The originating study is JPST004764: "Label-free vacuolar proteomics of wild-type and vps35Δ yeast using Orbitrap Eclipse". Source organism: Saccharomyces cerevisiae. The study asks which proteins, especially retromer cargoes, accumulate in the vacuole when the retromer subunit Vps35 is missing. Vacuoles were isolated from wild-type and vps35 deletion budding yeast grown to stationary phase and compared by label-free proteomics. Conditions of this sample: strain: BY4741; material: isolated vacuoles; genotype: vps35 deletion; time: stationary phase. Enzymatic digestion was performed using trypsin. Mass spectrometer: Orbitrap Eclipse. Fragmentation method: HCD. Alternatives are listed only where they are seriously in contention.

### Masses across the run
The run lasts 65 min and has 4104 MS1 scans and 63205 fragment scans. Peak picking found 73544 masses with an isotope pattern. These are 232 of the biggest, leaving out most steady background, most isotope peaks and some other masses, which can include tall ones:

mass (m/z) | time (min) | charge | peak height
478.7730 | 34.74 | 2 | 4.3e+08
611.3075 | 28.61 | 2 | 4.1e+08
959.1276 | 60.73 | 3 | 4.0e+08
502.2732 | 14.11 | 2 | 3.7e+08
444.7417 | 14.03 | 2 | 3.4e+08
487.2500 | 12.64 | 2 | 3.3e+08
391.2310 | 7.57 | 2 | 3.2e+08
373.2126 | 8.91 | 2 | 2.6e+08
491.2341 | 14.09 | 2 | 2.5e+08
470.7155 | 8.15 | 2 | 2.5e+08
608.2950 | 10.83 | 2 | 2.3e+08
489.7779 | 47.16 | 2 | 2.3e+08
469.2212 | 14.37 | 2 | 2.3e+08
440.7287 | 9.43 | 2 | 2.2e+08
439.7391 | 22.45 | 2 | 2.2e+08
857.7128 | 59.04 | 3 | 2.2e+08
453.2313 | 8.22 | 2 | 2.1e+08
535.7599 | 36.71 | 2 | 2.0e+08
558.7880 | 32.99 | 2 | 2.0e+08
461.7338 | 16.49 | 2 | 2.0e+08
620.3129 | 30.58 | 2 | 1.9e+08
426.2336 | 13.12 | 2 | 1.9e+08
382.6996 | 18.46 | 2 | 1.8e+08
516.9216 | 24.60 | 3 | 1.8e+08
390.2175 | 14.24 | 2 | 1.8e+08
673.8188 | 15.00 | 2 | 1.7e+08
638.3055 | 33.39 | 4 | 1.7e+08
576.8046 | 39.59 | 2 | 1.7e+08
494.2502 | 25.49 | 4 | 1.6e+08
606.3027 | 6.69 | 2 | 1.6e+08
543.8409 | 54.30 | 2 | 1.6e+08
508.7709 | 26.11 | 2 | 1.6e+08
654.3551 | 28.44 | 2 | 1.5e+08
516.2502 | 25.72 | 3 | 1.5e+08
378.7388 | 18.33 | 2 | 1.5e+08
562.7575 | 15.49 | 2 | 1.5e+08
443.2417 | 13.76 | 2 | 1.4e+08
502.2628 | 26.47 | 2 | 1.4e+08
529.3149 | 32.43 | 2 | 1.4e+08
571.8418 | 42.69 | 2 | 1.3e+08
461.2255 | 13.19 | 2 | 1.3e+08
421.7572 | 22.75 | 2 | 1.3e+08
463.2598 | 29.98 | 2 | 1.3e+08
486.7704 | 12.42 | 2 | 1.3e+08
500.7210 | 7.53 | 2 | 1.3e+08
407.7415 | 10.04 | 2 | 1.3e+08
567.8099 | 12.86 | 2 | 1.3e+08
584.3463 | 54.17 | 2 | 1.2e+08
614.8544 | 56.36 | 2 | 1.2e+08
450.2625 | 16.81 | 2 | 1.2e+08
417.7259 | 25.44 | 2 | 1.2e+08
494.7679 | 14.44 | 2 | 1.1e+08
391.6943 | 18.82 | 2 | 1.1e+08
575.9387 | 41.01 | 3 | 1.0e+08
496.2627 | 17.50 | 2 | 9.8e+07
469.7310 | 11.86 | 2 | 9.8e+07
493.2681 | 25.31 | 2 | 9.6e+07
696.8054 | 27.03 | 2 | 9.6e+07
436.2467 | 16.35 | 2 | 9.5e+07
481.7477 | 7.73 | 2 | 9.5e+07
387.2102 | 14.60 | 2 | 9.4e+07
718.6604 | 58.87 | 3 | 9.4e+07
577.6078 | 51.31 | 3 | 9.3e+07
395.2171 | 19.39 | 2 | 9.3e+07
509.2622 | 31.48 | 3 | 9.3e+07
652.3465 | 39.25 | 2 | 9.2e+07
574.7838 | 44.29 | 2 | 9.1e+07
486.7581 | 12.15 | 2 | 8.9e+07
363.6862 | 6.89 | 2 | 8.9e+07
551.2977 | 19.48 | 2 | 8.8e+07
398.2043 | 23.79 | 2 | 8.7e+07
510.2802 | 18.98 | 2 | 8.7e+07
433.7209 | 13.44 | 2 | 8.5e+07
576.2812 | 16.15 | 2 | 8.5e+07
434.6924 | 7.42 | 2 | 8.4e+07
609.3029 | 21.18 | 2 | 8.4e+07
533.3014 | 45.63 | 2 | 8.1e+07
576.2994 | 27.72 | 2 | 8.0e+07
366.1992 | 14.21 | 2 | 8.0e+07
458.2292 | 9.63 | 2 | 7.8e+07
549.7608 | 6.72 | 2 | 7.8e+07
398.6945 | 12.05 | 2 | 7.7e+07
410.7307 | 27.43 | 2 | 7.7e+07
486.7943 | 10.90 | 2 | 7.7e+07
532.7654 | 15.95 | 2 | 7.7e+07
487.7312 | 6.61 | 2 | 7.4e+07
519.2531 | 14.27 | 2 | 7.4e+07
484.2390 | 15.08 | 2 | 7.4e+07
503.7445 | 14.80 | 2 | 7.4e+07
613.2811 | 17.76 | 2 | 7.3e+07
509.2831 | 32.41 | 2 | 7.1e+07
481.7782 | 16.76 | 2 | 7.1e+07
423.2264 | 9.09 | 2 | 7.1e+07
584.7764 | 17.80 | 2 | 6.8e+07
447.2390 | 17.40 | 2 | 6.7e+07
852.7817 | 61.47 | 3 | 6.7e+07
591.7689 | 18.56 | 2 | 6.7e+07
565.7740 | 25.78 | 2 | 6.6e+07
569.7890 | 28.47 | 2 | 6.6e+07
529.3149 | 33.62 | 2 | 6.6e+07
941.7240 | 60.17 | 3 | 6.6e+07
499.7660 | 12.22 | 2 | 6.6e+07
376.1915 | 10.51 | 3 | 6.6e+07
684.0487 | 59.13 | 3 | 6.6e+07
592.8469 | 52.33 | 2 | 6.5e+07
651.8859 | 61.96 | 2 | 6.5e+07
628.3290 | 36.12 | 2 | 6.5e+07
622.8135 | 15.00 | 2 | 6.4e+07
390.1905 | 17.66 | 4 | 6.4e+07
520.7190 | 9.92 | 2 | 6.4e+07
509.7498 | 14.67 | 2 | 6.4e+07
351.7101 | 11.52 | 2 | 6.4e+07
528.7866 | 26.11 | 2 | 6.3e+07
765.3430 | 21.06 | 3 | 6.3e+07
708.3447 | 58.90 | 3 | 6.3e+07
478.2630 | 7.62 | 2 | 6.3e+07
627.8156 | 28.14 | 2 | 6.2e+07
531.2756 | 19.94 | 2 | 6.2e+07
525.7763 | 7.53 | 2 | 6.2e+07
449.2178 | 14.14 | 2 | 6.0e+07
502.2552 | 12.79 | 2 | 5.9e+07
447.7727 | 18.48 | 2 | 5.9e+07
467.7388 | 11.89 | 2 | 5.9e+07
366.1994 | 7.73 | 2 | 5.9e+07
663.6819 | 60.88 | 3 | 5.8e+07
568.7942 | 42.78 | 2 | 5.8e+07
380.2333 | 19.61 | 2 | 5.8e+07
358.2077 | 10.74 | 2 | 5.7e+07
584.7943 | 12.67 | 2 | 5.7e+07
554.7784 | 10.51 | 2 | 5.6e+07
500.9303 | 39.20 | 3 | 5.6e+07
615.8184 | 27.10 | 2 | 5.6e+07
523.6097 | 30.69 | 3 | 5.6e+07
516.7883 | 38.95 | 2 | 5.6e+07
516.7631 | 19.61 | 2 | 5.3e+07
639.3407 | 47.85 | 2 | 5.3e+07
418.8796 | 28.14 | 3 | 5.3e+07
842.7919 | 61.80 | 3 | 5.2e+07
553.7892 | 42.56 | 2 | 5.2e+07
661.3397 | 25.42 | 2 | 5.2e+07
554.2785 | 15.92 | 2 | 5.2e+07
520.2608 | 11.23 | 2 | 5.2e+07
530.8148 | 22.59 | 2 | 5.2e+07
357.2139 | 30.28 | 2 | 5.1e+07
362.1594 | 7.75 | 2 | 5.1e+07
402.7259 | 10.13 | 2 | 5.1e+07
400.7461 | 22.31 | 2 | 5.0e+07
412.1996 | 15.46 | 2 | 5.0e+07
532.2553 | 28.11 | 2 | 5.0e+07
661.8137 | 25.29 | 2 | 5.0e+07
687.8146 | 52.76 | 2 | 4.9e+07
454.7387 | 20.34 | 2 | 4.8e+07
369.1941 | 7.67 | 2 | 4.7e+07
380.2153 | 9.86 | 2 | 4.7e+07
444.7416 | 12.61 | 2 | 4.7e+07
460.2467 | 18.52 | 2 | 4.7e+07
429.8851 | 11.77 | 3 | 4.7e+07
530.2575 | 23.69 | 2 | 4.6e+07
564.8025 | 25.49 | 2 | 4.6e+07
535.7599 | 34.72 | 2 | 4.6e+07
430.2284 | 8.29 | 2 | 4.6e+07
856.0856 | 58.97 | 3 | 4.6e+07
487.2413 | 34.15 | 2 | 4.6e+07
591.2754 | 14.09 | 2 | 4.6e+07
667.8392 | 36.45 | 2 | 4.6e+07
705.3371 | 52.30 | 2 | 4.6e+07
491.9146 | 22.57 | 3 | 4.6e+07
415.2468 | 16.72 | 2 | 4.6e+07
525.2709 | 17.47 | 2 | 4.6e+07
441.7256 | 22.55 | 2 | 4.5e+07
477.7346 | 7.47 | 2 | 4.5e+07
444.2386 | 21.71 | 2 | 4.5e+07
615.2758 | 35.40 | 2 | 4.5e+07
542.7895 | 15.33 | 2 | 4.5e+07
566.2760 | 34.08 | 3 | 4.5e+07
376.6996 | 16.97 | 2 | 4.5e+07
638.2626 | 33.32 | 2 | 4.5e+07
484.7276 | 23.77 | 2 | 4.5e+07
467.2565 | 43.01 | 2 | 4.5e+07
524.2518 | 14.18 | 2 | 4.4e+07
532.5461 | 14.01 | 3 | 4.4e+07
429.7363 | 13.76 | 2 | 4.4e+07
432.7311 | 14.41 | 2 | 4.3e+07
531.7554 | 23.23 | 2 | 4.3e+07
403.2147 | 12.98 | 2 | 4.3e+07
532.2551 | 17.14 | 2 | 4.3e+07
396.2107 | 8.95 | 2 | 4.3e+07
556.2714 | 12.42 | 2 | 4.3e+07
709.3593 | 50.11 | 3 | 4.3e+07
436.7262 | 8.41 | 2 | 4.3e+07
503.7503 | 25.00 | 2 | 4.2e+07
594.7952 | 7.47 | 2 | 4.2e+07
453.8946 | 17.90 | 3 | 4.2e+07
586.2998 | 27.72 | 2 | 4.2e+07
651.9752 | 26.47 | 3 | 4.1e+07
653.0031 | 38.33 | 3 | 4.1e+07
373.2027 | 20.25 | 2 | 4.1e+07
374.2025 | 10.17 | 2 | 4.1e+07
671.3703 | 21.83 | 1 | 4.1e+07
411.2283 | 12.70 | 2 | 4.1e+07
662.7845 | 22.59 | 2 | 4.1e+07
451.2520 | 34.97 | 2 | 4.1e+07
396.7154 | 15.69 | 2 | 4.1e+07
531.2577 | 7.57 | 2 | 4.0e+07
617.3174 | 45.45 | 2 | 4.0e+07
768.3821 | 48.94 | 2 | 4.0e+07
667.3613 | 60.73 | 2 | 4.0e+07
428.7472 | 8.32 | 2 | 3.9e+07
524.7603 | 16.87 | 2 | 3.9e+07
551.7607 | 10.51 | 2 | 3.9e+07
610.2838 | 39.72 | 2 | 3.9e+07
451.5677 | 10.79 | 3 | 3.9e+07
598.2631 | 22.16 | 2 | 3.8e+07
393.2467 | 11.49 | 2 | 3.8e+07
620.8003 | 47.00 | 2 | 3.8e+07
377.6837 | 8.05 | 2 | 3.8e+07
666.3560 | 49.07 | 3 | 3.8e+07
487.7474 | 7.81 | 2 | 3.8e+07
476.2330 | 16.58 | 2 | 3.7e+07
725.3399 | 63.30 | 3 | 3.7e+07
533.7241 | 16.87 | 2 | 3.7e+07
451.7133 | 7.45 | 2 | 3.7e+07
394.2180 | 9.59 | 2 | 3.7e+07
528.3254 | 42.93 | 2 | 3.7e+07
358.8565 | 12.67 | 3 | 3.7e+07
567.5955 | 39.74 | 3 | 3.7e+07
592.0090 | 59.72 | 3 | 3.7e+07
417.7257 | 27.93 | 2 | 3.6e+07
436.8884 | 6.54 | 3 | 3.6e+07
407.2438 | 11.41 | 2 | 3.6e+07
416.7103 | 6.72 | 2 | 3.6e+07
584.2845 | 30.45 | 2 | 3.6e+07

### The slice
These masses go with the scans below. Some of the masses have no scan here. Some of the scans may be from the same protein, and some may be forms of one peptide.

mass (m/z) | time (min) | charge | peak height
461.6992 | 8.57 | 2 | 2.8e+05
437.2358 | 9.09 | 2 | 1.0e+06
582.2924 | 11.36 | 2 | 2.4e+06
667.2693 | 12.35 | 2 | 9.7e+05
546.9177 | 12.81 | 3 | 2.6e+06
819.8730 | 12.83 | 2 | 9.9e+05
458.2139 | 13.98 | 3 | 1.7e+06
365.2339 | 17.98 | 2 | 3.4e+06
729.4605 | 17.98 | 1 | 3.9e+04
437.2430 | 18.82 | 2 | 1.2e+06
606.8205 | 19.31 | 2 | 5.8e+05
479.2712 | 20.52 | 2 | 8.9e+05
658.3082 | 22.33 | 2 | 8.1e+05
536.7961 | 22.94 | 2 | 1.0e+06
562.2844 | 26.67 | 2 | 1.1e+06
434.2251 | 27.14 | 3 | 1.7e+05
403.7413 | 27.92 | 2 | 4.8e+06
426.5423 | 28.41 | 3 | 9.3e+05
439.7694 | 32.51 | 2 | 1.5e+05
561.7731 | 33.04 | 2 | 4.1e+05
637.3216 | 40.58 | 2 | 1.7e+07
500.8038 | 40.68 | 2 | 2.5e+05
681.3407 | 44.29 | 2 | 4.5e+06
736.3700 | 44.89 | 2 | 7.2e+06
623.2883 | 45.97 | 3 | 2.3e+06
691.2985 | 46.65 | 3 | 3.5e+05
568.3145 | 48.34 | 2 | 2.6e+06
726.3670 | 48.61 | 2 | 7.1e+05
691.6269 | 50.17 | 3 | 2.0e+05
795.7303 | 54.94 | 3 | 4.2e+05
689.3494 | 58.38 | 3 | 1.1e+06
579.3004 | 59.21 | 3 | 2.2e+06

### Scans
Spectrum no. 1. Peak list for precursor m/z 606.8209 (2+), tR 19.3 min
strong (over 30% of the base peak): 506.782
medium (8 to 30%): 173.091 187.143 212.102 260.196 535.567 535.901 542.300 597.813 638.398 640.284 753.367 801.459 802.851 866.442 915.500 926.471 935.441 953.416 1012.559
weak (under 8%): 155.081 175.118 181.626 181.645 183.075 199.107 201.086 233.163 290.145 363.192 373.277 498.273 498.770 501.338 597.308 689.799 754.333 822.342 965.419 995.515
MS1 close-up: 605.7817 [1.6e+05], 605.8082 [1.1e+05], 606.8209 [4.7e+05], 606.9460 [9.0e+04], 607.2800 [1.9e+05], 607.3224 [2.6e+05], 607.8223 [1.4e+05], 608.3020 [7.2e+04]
Proposed sequence: EAPNYHQIIK
Confidence in the match: 99%
Source protein: SAGA complex subunit SPT7 (SPT7, P35177)
Peak annotations:
y2 260.196
y3 373.277
y4 501.338
y5 638.398
y6 801.459
y7 915.500
y8 1012.559
y8²⁺ 506.782
y9²⁺ 542.300
b2 201.086
y8-NH3²⁺ 498.273
b2-H2O 183.075
b8-H2O 935.441
a2 173.091
precursor-H2O²⁺ 597.813
internal-PN 212.102
internal-PNYHQ 640.284
internal-PNYHQI 753.367
y8-NH3²⁺ 13C 498.770

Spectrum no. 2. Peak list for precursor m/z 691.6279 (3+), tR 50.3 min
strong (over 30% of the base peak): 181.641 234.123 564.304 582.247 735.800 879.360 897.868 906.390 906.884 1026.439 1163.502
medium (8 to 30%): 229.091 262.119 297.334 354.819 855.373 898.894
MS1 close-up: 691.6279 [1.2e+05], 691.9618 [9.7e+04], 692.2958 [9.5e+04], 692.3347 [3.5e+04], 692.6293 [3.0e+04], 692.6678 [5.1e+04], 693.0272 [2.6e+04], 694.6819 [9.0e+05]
Proposed sequence: NFNNLFC(cam)HFTC(cam)AADQ(deam)GR
Confidence in the match: 80%
Source protein: NPC intracellular sterol transporter 1-related protein 1 (NCR1, Q12200), if the peptide is right
Peak annotations:
y8 879.360
y9 1026.439
y10 1163.502
y10²⁺ 582.247
y12²⁺ 735.800
y15²⁺ 906.390
b2 262.119
y15-NH3²⁺ 897.868
a2 234.123
y15²⁺ 13C 906.884

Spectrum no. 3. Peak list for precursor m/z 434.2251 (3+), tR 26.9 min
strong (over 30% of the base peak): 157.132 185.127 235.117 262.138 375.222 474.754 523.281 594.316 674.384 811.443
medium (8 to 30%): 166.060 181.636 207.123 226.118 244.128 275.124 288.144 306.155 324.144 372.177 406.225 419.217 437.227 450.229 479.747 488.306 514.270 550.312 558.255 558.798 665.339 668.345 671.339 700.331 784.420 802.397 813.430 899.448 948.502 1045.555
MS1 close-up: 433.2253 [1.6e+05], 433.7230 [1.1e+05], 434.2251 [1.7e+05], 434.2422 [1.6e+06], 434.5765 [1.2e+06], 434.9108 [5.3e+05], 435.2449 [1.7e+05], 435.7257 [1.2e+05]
Proposed sequence: unassigned

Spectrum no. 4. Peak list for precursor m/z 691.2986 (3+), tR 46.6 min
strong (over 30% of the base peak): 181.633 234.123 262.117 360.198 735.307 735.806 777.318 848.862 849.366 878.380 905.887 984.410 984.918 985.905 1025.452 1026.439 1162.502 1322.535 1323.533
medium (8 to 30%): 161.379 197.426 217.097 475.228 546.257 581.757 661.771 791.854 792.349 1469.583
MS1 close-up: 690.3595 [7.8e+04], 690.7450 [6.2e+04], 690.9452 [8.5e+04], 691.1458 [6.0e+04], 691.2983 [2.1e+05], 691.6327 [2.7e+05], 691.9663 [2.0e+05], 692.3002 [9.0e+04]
Proposed sequence: NFNNLFC(cam)HFTC(cam)AADQGR
Confidence in the match: 99%
Source protein: NPC intracellular sterol transporter 1-related protein 1 (NCR1, Q12200)
Peak annotations:
y3 360.198
y4 475.228
y5 546.257
y7 777.318
y8 878.380
y9 1025.452
y10 1162.502
y10²⁺ 581.757
y11 1322.535
y11²⁺ 661.771
y12 1469.583
y12²⁺ 735.307
y13²⁺ 791.854
y14²⁺ 848.862
y15²⁺ 905.887
b2 262.117
a2 234.123
y12²⁺ 13C 735.806
y13²⁺ 13C 792.349
y14²⁺ 13C 849.366
y11 13C 1323.533

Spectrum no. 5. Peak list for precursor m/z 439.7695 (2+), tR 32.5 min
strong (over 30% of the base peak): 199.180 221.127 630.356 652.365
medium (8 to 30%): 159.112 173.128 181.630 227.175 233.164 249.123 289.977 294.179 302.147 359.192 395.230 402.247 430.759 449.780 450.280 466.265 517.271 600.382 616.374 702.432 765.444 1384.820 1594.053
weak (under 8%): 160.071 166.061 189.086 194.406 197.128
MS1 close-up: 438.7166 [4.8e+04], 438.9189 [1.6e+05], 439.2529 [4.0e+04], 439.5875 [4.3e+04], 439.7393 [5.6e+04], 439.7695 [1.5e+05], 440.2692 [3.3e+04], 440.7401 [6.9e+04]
Proposed sequence: IISVATFK
Confidence in the match: 99%
Source protein: Mannosyl phosphorylinositol ceramide synthase regulatory protein CSG2 (CSG2, P35206)
Peak annotations:
y2 294.179
y3 395.230
y4 466.265
y6 652.365
y7 765.444
b2 227.175
a2 199.180
precursor-H2O²⁺ 430.759
internal-SVAT 359.192

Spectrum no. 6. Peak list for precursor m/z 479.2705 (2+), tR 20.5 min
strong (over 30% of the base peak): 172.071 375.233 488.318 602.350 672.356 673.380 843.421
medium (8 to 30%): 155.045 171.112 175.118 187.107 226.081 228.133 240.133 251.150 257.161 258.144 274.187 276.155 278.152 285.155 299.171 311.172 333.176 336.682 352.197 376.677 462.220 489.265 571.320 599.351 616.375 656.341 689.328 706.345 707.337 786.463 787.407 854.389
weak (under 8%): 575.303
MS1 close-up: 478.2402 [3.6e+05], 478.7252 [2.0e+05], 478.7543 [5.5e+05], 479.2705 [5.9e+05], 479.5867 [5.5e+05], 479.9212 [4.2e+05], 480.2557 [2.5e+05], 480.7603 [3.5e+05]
Proposed sequence: GNIALNVEK
Confidence in the match: 99%
Source protein: SAGA complex subunit SPT7 (SPT7, P35177)
Peak annotations:
y2 276.155
y4 489.265
y5 602.350
y6 673.380
y7 786.463
b2 172.071
b3 285.155
y2-H2O 258.144
b2-NH3 155.045
a3 257.161
internal-NIA 299.171
Probably co-isolated: LGNPLEGEK (2+, m/z 478.75): b2 171.112, y3 333.176, y4 462.220, y5 575.303, y6 672.356, y8 843.421

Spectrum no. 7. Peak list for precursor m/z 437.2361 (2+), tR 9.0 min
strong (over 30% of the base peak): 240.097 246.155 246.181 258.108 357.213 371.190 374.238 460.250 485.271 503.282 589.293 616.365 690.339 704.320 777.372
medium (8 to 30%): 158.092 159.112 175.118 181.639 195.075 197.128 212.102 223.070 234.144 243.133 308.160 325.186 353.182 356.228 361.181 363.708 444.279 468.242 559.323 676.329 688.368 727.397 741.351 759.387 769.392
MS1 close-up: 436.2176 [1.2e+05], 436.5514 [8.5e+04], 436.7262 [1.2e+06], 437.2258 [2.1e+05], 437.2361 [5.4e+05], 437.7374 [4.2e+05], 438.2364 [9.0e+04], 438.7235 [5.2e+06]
Proposed sequence: EQIEQVK
Confidence in the match: 70%
Source protein: Transcription initiation factor IIA large subunit (TOA1, P32773), if the peptide is right
Peak annotations:
y2 246.181
y3 374.238
y4 503.282
y5 616.365
b2 258.108
b3 371.190
y3-H2O 356.228
y3-NH3 357.213
y4-H2O 485.271
y6-NH3 727.397
y6-H2O²⁺ 363.708
b2-H2O 240.097
b3-H2O 353.182
internal-IE 243.133

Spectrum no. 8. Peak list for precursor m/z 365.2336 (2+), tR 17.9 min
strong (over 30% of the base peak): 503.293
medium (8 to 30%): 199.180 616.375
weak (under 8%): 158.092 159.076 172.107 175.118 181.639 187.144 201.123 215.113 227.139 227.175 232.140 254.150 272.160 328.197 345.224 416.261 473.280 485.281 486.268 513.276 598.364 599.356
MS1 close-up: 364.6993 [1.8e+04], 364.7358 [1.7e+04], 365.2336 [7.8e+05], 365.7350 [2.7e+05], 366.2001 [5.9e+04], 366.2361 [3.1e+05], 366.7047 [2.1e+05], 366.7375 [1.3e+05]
Proposed sequence: IISAIGR
Confidence in the match: 99%
Source protein: NPC intracellular sterol transporter 1-related protein 1 (NCR1, Q12200)
Peak annotations:
y1 175.118
y2 232.140
y3 345.224
y4 416.261
y5 503.293
y6 616.375
b2 227.175
y1-NH3 158.092
y2-NH3 215.113
y3-NH3 328.197
y5-H2O 485.281
y5-NH3 486.268
y6-H2O 598.364
y6-NH3 599.356
a2 199.180
internal-SA 159.076
internal-IS 201.123
internal-ISA-H2O 254.150
internal-ISA 272.160

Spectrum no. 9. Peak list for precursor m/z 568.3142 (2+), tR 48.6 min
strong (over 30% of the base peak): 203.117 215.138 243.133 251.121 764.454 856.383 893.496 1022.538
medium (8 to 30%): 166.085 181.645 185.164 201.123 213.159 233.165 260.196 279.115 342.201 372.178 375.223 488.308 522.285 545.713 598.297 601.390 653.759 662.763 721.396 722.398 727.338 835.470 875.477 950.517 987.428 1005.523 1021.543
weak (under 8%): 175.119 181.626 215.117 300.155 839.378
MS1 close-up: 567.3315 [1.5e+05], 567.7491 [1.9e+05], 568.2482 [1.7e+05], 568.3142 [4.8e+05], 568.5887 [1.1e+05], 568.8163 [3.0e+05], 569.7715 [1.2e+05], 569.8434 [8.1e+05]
Proposed sequence: LEEYLLDLK
Confidence in the match: 99%
Source protein: NPC intracellular sterol transporter 1-related protein 1 (NCR1, Q12200)
Peak annotations:
y2 260.196
y3 375.223
y4 488.308
y5 601.390
y6 764.454
y7 893.496
y8 1022.538
b2 243.133
b3 372.178
y7-H2O 875.477
a2 215.138
internal-LLD 342.201
Probably co-isolated: FMEEFFER (2+, m/z 567.75): y1 175.119, b2 279.115, y4 598.297, y5 727.338, y6 856.383, y7 987.428

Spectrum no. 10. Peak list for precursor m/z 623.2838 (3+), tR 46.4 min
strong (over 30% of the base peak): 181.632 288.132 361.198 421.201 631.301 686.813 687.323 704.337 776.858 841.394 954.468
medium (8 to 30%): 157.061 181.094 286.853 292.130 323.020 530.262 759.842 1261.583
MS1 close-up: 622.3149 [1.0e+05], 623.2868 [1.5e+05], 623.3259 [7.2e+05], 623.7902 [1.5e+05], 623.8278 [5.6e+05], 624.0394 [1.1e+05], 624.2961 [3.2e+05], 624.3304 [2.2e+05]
Proposed sequence: EWYQGSYIHDVEWR
Confidence in the match: 90%
Source protein: Actin-related protein 2/3 complex subunit 1 (ARC40, P38328)
Peak annotations:
y2 361.198
y5 704.337
y6 841.394
y6²⁺ 421.201
y7 954.468
y10 1261.583
y10²⁺ 631.301
y12²⁺ 776.858
y11-NH3²⁺ 686.813
a2 288.132
internal-YQ 292.130

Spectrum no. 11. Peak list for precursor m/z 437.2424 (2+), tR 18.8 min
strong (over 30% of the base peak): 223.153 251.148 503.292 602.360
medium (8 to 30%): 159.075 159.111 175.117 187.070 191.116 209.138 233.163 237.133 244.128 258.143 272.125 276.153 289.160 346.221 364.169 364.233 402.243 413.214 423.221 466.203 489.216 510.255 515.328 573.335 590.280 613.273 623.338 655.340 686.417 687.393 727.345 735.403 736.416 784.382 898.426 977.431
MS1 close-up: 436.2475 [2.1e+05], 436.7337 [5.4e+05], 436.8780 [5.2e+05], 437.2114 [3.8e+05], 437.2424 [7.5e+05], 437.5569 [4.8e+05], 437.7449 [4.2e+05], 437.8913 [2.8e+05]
Proposed sequence: DGVVTINR
Confidence in the match: 95%
Source protein: Transcription initiation factor IIA large subunit (TOA1, P32773)
Peak annotations:
y1 175.117
y2 289.160
y3 402.243
y4 503.292
y5 602.360
b3 272.125
a3 244.128
Probably co-isolated: HLISFEK (2+, m/z 437.25): b2 251.148, y2 276.153, b3 364.233, y3 423.221, y4 510.255, y5 623.338, y6 736.416

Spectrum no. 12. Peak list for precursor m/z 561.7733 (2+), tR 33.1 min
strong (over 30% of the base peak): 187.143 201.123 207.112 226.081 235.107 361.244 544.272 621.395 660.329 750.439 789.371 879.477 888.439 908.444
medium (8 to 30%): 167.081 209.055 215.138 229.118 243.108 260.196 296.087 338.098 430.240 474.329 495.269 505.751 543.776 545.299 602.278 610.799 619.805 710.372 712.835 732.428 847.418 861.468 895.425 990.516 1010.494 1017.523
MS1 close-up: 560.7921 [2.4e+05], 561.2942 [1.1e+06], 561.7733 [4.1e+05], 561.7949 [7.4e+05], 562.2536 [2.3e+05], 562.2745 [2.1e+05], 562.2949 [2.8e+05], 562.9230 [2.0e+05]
Proposed sequence: SFVEDAEGLR
Confidence in the match: 85%
Source protein: ATP-dependent RNA helicase eIF4A (TIF1, P10081)
Peak annotations:
y5 545.299
y6 660.329
y7 789.371
y8 888.439
b2 235.107
a2 207.112

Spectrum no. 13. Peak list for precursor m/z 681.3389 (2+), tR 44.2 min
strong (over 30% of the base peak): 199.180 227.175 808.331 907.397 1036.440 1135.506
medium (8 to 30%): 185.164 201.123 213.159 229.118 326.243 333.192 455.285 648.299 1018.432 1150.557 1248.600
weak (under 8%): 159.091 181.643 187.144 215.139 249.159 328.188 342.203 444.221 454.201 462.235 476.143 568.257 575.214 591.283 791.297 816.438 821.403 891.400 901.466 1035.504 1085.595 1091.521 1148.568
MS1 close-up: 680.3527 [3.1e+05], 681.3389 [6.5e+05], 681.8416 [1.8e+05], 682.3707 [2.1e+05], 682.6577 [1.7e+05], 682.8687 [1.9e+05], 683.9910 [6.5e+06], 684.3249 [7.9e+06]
Proposed sequence: LLVEVC(cam)GEEWK
Confidence in the match: 99%
Source protein: NPC intracellular sterol transporter 1-related protein 1 (NCR1, Q12200)
Peak annotations:
y2 333.192
y3 462.235
y4 591.283
y5 648.299
y6 808.331
y7 907.397
y7²⁺ 454.201
y8 1036.440
y9 1135.506
y9²⁺ 568.257
y10 1248.600
b2 227.175
b3 326.243
b4 455.285
y3-H2O 444.221
y6-NH3 791.297
y8-H2O 1018.432
a2 199.180
internal-LV-CO 185.164
internal-VE-CO 201.123
internal-LV 213.159
internal-VE 229.118
internal-VEV 328.188
internal-LVE 342.203
internal-C(cam)GEE 476.143
immonium W 159.091

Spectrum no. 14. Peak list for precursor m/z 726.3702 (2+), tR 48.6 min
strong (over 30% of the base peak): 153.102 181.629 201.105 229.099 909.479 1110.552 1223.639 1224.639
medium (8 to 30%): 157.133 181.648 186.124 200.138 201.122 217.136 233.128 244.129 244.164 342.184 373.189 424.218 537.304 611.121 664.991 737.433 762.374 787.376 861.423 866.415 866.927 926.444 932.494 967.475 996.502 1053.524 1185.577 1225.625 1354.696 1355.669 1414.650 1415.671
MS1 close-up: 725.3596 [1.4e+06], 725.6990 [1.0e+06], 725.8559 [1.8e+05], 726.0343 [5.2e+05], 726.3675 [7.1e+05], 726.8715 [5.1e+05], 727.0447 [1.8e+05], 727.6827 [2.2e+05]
Proposed sequence: PMLGGSPFQINYK
Confidence in the match: 99%
Source protein: NPC intracellular sterol transporter 1-related protein 1 (NCR1, Q12200)
Peak annotations:
y3 424.218
y4 537.304
y7 909.479
y8 996.502
y9 1053.524
y10 1110.552
y11 1223.639
b2 229.099
b3 342.184
b8 787.376
a2 201.105
y11 13C 1224.639

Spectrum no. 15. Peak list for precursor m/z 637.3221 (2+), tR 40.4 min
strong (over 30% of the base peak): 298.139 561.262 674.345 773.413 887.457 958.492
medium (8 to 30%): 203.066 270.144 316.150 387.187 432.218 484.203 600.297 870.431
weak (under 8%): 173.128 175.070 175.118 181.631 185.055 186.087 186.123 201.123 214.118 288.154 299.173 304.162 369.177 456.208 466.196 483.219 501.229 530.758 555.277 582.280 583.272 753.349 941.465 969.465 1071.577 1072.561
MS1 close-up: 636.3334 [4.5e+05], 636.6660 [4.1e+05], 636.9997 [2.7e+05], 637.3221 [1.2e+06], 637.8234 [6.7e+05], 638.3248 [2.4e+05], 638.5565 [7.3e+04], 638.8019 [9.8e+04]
Proposed sequence: DSLANVLEQER
Confidence in the match: 99%
Source protein: NPC intracellular sterol transporter 1-related protein 1 (NCR1, Q12200)
Peak annotations:
y1 175.118
y2 304.162
y3 432.218
y4 561.262
y5 674.345
y6 773.413
y7 887.457
y8 958.492
y9 1071.577
b2 203.066
b3 316.150
b4 387.187
b5 501.229
b6 600.297
y7-NH3 870.431
y8-NH3 941.465
b2-H2O 185.055
b3-H2O 298.139
b4-H2O 369.177
b5-H2O 483.219
b5-NH3 484.203
b6-NH3 583.272
a2 175.070
a3 288.154
internal-SL-CO 173.128
internal-AN 186.087
internal-NV-CO 186.123
internal-SL 201.123
internal-NV 214.118
internal-LAN 299.173

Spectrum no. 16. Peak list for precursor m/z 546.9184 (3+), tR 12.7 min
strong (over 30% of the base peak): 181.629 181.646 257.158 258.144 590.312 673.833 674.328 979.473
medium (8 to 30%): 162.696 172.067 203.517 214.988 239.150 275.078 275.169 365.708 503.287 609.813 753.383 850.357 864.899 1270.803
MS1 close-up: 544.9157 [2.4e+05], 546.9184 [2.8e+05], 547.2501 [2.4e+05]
Proposed sequence: NC(cam)EQKPEYSIDQK
Confidence in the match: 99%
Source protein: NPC intracellular sterol transporter 1-related protein 1 (NCR1, Q12200)
Peak annotations:
y2 275.169
y4 503.287
y5 590.312
y6 753.383
y8 979.473
b2 275.078
y2-H2O 257.158
y2-NH3 258.144
y10-NH3²⁺ 609.813
y11-H2O²⁺ 673.833
y11-NH3²⁺ 674.328

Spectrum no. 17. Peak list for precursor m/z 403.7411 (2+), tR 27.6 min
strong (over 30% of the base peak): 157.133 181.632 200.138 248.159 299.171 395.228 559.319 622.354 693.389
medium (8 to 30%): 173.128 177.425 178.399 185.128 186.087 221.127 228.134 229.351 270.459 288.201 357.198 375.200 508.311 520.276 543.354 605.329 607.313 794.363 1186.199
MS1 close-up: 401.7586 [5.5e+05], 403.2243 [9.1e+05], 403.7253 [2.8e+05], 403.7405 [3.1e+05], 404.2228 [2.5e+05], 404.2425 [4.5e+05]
Proposed sequence: LANLFTK
Confidence in the match: 99%
Source protein: NPC intracellular sterol transporter 1-related protein 1 (NCR1, Q12200)
Peak annotations:
y2 248.159
y3 395.228
y4 508.311
y5 622.354
y6 693.389
b2 185.128
b3 299.171
b5 559.319
y5-NH3 605.329
a2 157.133
internal-AN 186.087
internal-NL-CO 200.138
internal-NL 228.134
internal-NLF 375.200

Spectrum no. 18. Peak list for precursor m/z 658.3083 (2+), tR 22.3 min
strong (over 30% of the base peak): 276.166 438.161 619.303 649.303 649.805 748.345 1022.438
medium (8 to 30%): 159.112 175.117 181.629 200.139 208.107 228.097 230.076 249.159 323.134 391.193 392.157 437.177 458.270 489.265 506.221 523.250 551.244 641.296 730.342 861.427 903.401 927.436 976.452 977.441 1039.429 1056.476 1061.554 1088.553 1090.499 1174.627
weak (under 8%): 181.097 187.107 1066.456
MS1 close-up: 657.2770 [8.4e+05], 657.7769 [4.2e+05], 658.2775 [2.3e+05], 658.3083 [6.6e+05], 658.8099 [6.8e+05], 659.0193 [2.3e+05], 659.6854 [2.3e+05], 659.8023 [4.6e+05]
Proposed sequence: QPNDIELDDTR
Confidence in the match: 99%
Source protein: SAGA complex subunit SPT7 (SPT7, P35177)
Peak annotations:
y1 175.117
y2 276.166
y3 391.193
y4 506.221
y5 619.303
y6 748.345
y7 861.427
y8 976.452
y9 1090.499
b2-H2O 208.107
b3-NH3 323.134
b4-H2O 437.177
b4-NH3 438.161
b5-NH3 551.244
b9-H2O 1022.438
precursor-H2O²⁺ 649.303
internal-ND 230.076
precursor-H2O²⁺ 13C 649.805

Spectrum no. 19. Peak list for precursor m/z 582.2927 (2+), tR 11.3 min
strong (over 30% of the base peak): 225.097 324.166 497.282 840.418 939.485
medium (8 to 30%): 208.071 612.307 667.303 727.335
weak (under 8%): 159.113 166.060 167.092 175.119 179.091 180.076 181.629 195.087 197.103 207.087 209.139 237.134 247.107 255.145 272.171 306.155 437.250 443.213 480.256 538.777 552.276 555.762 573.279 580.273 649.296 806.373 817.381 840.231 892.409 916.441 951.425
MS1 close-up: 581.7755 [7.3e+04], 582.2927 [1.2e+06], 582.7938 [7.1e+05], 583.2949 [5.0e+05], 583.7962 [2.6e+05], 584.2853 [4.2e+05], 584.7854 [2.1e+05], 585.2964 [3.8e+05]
Proposed sequence: SHVLDDPQPR
Confidence in the match: 99%
Source protein: Mannosyl phosphorylinositol ceramide synthase regulatory protein CSG2 (CSG2, P35206)
Peak annotations:
y1 175.119
y2 272.171
y4 497.282
y5 612.307
y6 727.335
y7 840.418
y8 939.485
y9²⁺ 538.777
b2 225.097
b3 324.166
b4 437.250
b5 552.276
b6 667.303
b8 892.409
y2-NH3 255.145
y4-NH3 480.256
b2-H2O 207.087
b3-H2O 306.155
b6-H2O 649.296
a2 197.103
internal-HV-CO 209.139
internal-HV 237.134
internal-VLDD 443.213

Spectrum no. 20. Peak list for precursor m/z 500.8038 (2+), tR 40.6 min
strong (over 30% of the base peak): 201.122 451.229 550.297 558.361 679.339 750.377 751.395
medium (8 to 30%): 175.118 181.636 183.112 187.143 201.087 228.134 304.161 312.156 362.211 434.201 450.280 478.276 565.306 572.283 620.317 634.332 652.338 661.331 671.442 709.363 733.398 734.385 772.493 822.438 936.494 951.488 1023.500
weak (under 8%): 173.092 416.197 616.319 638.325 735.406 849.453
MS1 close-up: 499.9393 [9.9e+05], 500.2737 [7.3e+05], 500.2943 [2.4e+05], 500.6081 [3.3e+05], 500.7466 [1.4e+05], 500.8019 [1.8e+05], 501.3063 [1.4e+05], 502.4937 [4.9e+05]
Proposed sequence: unknown
A peptide near this m/z would explain some peaks: INLHSSVAEVFER (3+, m/z 500.93): y1 175.118, b2 228.134, y2 304.161, y3 451.229, b4 478.276, y4 550.297, b5 565.306, b6 652.338, y5 679.339, y6 750.377, b9 951.488

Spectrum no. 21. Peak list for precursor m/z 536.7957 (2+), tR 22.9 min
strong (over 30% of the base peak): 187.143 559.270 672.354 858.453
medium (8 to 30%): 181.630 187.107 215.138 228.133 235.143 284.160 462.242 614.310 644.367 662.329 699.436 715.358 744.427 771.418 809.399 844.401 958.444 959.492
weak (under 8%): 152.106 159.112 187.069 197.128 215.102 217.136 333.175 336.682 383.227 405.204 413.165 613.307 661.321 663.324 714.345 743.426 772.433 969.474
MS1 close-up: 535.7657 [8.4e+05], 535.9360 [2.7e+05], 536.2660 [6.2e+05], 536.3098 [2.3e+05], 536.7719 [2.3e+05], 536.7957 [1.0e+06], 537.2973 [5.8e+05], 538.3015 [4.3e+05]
Proposed sequence: LTSVIPEGEK
Confidence in the match: 99%
Source protein: SAGA complex subunit SPT7 (SPT7, P35177)
Peak annotations:
y3 333.175
y5 559.270
y6 672.354
y6²⁺ 336.682
y7 771.418
y8 858.453
y9 959.492
b2 215.138
b2-H2O 197.128
b3-H2O 284.160
b4-H2O 383.227
a2 187.143
internal-SV-CO 159.112
internal-EG 187.069
internal-SV 187.107
internal-PEGE 413.165

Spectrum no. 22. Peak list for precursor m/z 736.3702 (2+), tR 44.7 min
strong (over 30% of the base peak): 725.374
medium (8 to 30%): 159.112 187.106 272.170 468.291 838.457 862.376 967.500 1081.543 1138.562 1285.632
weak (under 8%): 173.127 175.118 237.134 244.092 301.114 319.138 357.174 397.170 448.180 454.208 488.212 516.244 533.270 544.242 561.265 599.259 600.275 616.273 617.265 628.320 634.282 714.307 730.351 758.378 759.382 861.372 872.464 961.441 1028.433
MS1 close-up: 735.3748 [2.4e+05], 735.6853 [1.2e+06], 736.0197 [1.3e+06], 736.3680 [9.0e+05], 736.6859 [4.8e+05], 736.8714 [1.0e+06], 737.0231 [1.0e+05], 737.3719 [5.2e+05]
Proposed sequence: SVFGNELPC(cam)PVPR
Confidence in the match: 99%
Source protein: NPC intracellular sterol transporter 1-related protein 1 (NCR1, Q12200)
Peak annotations:
y1 175.118
y2 272.170
y4 468.291
y5 628.320
y6 725.374
y7 838.457
y8 967.500
y9 1081.543
y10 1138.562
y11 1285.632
b2 187.106
b6 634.282
b5-NH3 488.212
b6-H2O 616.273
a2 159.112
internal-NE 244.092
internal-GNE 301.114
internal-FGN 319.138
internal-NEL 357.174
internal-FGNE 448.180
internal-PC(cam)PV 454.208

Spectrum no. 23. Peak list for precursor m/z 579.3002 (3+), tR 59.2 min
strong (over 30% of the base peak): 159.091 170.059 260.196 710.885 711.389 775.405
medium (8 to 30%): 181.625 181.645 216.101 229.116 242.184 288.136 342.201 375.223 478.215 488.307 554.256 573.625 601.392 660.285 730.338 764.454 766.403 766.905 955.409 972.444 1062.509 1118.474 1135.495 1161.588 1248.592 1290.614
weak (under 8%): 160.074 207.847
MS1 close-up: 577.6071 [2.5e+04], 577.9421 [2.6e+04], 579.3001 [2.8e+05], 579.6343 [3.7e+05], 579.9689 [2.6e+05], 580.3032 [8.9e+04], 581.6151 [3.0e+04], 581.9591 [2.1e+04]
Compared with scan 9, this peptide measures about 600.26 Da heavier. Recurring here: that scan's y2, y3, y4, y5 and y6. Shifted by that mass: that scan's b3 to 972.444 (b7 here).
Proposed sequence: WEERLEEYLLDLK
Confidence in the match: 99%
Source protein: NPC intracellular sterol transporter 1-related protein 1 (NCR1, Q12200)
Peak annotations:
y2 260.196
y3 375.223
y4 488.307
y5 601.392
y6 764.454
y11²⁺ 710.885
y12²⁺ 775.405
b7 972.444
b8 1135.495
b9 1248.592
y2-H2O 242.184
y12-H2O²⁺ 766.403
b7-NH3 955.409
b7-NH3²⁺ 478.215
b8-NH3 1118.474
b11-NH3²⁺ 730.338
a2 288.136
precursor-NH3³⁺ 573.625
internal-LD 229.116
internal-LLD 342.201
immonium W 159.091
y11²⁺ 13C 711.389

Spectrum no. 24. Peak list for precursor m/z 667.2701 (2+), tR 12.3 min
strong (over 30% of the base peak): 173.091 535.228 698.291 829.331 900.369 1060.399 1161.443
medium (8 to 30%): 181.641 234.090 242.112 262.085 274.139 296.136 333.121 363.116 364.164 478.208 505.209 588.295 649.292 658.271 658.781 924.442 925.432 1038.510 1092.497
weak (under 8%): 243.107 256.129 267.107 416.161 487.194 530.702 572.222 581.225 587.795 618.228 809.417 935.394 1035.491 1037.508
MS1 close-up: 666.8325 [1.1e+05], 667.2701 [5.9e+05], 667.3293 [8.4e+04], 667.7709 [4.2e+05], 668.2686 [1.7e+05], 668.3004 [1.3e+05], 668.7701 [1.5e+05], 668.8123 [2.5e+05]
Proposed sequence: TATC(cam)AMYGNC(cam)GK
Confidence in the match: 99%
Source protein: NPC intracellular sterol transporter 1-related protein 1 (NCR1, Q12200)
Peak annotations:
y3 364.164
y4 478.208
y5 535.228
y6 698.291
y7 829.331
y8 900.369
y9 1060.399
y9²⁺ 530.702
y10 1161.443
y10²⁺ 581.225
b2 173.091
b3 274.139
b5 505.209
y10-H2O²⁺ 572.222
b3-H2O 256.129
b4-H2O 416.161
b5-H2O 487.194
internal-TC(cam)-CO 234.090
internal-TC(cam) 262.085
internal-ATC(cam) 333.121
internal-C(cam)AM 363.116

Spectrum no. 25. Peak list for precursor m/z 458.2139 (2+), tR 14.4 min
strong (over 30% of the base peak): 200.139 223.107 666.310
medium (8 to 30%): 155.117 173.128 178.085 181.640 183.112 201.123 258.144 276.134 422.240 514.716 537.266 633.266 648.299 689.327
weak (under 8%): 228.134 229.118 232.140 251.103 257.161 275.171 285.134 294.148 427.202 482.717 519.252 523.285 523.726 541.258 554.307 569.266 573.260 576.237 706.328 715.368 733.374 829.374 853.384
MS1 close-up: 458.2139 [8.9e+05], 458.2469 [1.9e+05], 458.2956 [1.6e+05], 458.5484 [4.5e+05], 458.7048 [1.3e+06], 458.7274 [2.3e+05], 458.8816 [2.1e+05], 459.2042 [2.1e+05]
Proposed sequence: NDYTFQK
Confidence in the match: 75%
Source protein: Transcription initiation factor IIA large subunit (TOA1, P32773), if the peptide is right
Peak annotations:
y2 275.171
y3 422.240
y4 523.285
y2-H2O 257.161
y2-NH3 258.144

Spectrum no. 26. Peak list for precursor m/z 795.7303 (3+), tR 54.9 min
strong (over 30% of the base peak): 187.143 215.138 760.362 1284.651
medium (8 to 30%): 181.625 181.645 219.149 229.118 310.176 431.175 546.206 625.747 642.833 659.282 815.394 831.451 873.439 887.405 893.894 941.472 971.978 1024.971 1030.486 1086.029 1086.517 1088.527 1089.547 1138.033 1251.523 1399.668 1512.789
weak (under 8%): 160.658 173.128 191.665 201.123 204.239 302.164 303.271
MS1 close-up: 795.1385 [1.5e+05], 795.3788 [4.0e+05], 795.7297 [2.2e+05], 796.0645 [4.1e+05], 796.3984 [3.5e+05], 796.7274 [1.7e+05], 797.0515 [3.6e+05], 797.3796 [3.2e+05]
Proposed sequence: TIIDDSLDIDPVSQLPTHDYK
Confidence in the match: 90%
Source protein: SAGA complex subunit SPT7 (SPT7, P35177)
Peak annotations:
y2 310.176
y6 760.362
y7 873.439
y9 1088.527
y11 1284.651
y11²⁺ 642.833
y12 1399.668
y13 1512.789
y17²⁺ 971.978
y19²⁺ 1086.029
b2 215.138
a2 187.143
internal-SL-CO 173.128
internal-SL 201.123
internal-ID 229.118
internal-IDDS 431.175

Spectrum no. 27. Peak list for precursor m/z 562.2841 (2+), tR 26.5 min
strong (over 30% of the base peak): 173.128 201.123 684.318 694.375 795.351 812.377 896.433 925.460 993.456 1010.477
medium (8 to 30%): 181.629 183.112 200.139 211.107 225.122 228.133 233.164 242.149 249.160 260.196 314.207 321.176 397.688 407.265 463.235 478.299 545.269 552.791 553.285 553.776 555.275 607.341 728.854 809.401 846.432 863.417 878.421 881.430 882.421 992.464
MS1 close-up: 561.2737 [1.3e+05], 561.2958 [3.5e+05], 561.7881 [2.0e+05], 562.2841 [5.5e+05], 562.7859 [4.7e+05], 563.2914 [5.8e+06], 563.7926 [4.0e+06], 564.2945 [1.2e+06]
Proposed sequence: LNSDSEAFLK
Confidence in the match: 99%
Source protein: SAGA complex subunit SPT7 (SPT7, P35177)
Peak annotations:
y2 260.196
y3 407.265
y4 478.299
y5 607.341
y6 694.375
y7 809.401
y8 896.433
y9 1010.477
b2 228.133
y8-H2O 878.421
y9-H2O 992.464
y9-NH3 993.456
b2-NH3 211.107
a2 200.139
precursor-NH3²⁺ 553.776

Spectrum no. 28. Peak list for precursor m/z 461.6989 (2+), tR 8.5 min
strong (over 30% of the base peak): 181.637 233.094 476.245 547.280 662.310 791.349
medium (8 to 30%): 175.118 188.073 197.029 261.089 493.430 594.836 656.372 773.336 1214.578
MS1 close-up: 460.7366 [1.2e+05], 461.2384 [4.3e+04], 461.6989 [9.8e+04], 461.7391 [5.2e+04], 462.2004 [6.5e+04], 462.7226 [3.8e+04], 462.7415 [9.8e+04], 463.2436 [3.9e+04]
Proposed sequence: MEDASVDR
Confidence in the match: 99%
Source protein: SAGA complex subunit SPT7 (SPT7, P35177)
Peak annotations:
y1 175.118
y4 476.245
y5 547.280
y6 662.310
y7 791.349
b2 261.089
y7-H2O 773.336
a2 233.094

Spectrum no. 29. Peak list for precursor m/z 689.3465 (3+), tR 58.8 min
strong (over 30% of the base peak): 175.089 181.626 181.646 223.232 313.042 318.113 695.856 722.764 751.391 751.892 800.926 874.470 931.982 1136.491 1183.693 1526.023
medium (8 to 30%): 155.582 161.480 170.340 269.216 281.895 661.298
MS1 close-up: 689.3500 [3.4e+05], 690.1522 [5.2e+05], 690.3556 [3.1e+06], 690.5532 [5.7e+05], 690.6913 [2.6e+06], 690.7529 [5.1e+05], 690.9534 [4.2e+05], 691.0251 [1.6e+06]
Proposed sequence: unassigned

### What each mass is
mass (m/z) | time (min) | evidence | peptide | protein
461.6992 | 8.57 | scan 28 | MEDASVDR | SPT7
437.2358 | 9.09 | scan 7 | EQIEQVK (uncertain) | TOA1, if the peptide is right
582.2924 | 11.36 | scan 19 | SHVLDDPQPR | CSG2
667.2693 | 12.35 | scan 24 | TATC(cam)AMYGNC(cam)GK | NCR1
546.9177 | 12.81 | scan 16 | NC(cam)EQKPEYSIDQK | NCR1
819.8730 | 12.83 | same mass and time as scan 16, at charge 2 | NC(cam)EQKPEYSIDQK | NCR1
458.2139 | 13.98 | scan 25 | NDYTFQK (uncertain) | TOA1, if the peptide is right
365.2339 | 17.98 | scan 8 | IISAIGR | NCR1
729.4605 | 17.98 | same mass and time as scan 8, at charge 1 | IISAIGR | NCR1
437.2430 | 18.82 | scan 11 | DGVVTINR | TOA1
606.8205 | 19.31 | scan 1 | EAPNYHQIIK | SPT7
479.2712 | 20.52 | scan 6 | GNIALNVEK | SPT7
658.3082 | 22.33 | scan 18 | QPNDIELDDTR | SPT7
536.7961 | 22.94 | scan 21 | LTSVIPEGEK | SPT7
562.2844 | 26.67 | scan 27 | LNSDSEAFLK | SPT7
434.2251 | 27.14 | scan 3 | unknown | -
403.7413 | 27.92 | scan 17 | LANLFTK | NCR1
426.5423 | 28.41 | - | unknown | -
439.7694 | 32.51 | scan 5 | IISVATFK | CSG2
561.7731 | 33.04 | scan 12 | SFVEDAEGLR | TIF1
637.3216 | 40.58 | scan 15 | DSLANVLEQER | NCR1
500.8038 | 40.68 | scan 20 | unknown | -
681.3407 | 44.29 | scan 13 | LLVEVC(cam)GEEWK | NCR1
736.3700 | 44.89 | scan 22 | SVFGNELPC(cam)PVPR | NCR1
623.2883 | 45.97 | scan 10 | EWYQGSYIHDVEWR | ARC40
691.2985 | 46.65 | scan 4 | NFNNLFC(cam)HFTC(cam)AADQGR | NCR1
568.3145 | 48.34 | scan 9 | LEEYLLDLK | NCR1
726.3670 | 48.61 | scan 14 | PMLGGSPFQINYK | NCR1
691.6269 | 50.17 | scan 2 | NFNNLFC(cam)HFTC(cam)AADQ(deam)GR (uncertain) | NCR1, if the peptide is right
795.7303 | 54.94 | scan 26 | TIIDDSLDIDPVSQLPTHDYK | SPT7
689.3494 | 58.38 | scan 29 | unknown | -
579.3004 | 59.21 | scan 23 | WEERLEEYLLDLK | NCR1

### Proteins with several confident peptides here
- Scans 1, 6, 18, 21, 26, 27 and 28: 7 peptides of SAGA complex subunit SPT7 (SPT7, P35177). These scans cover residues 65-73, 474-483, 620-629, 761-770, 837-847, 874-881 and 953-973 of its 1332 residues.
- Scans 4, 8, 9, 13, 14, 15, 16, 17, 22, 23 and 24: 11 peptides of NPC intracellular sterol transporter 1-related protein 1 (NCR1, Q12200). These scans cover residues 20-31, 33-45, 59-69, 104-120, 191-203, 323-329, 521-533, 643-662 and 831-841 of its 1170 residues. Scan 2 may belong here too.
- Scans 5 and 19: 2 peptides of Mannosyl phosphorylinositol ceramide synthase regulatory protein CSG2 (CSG2, P35206). These scans cover residues 111-120 and 130-137 of its 410 residues.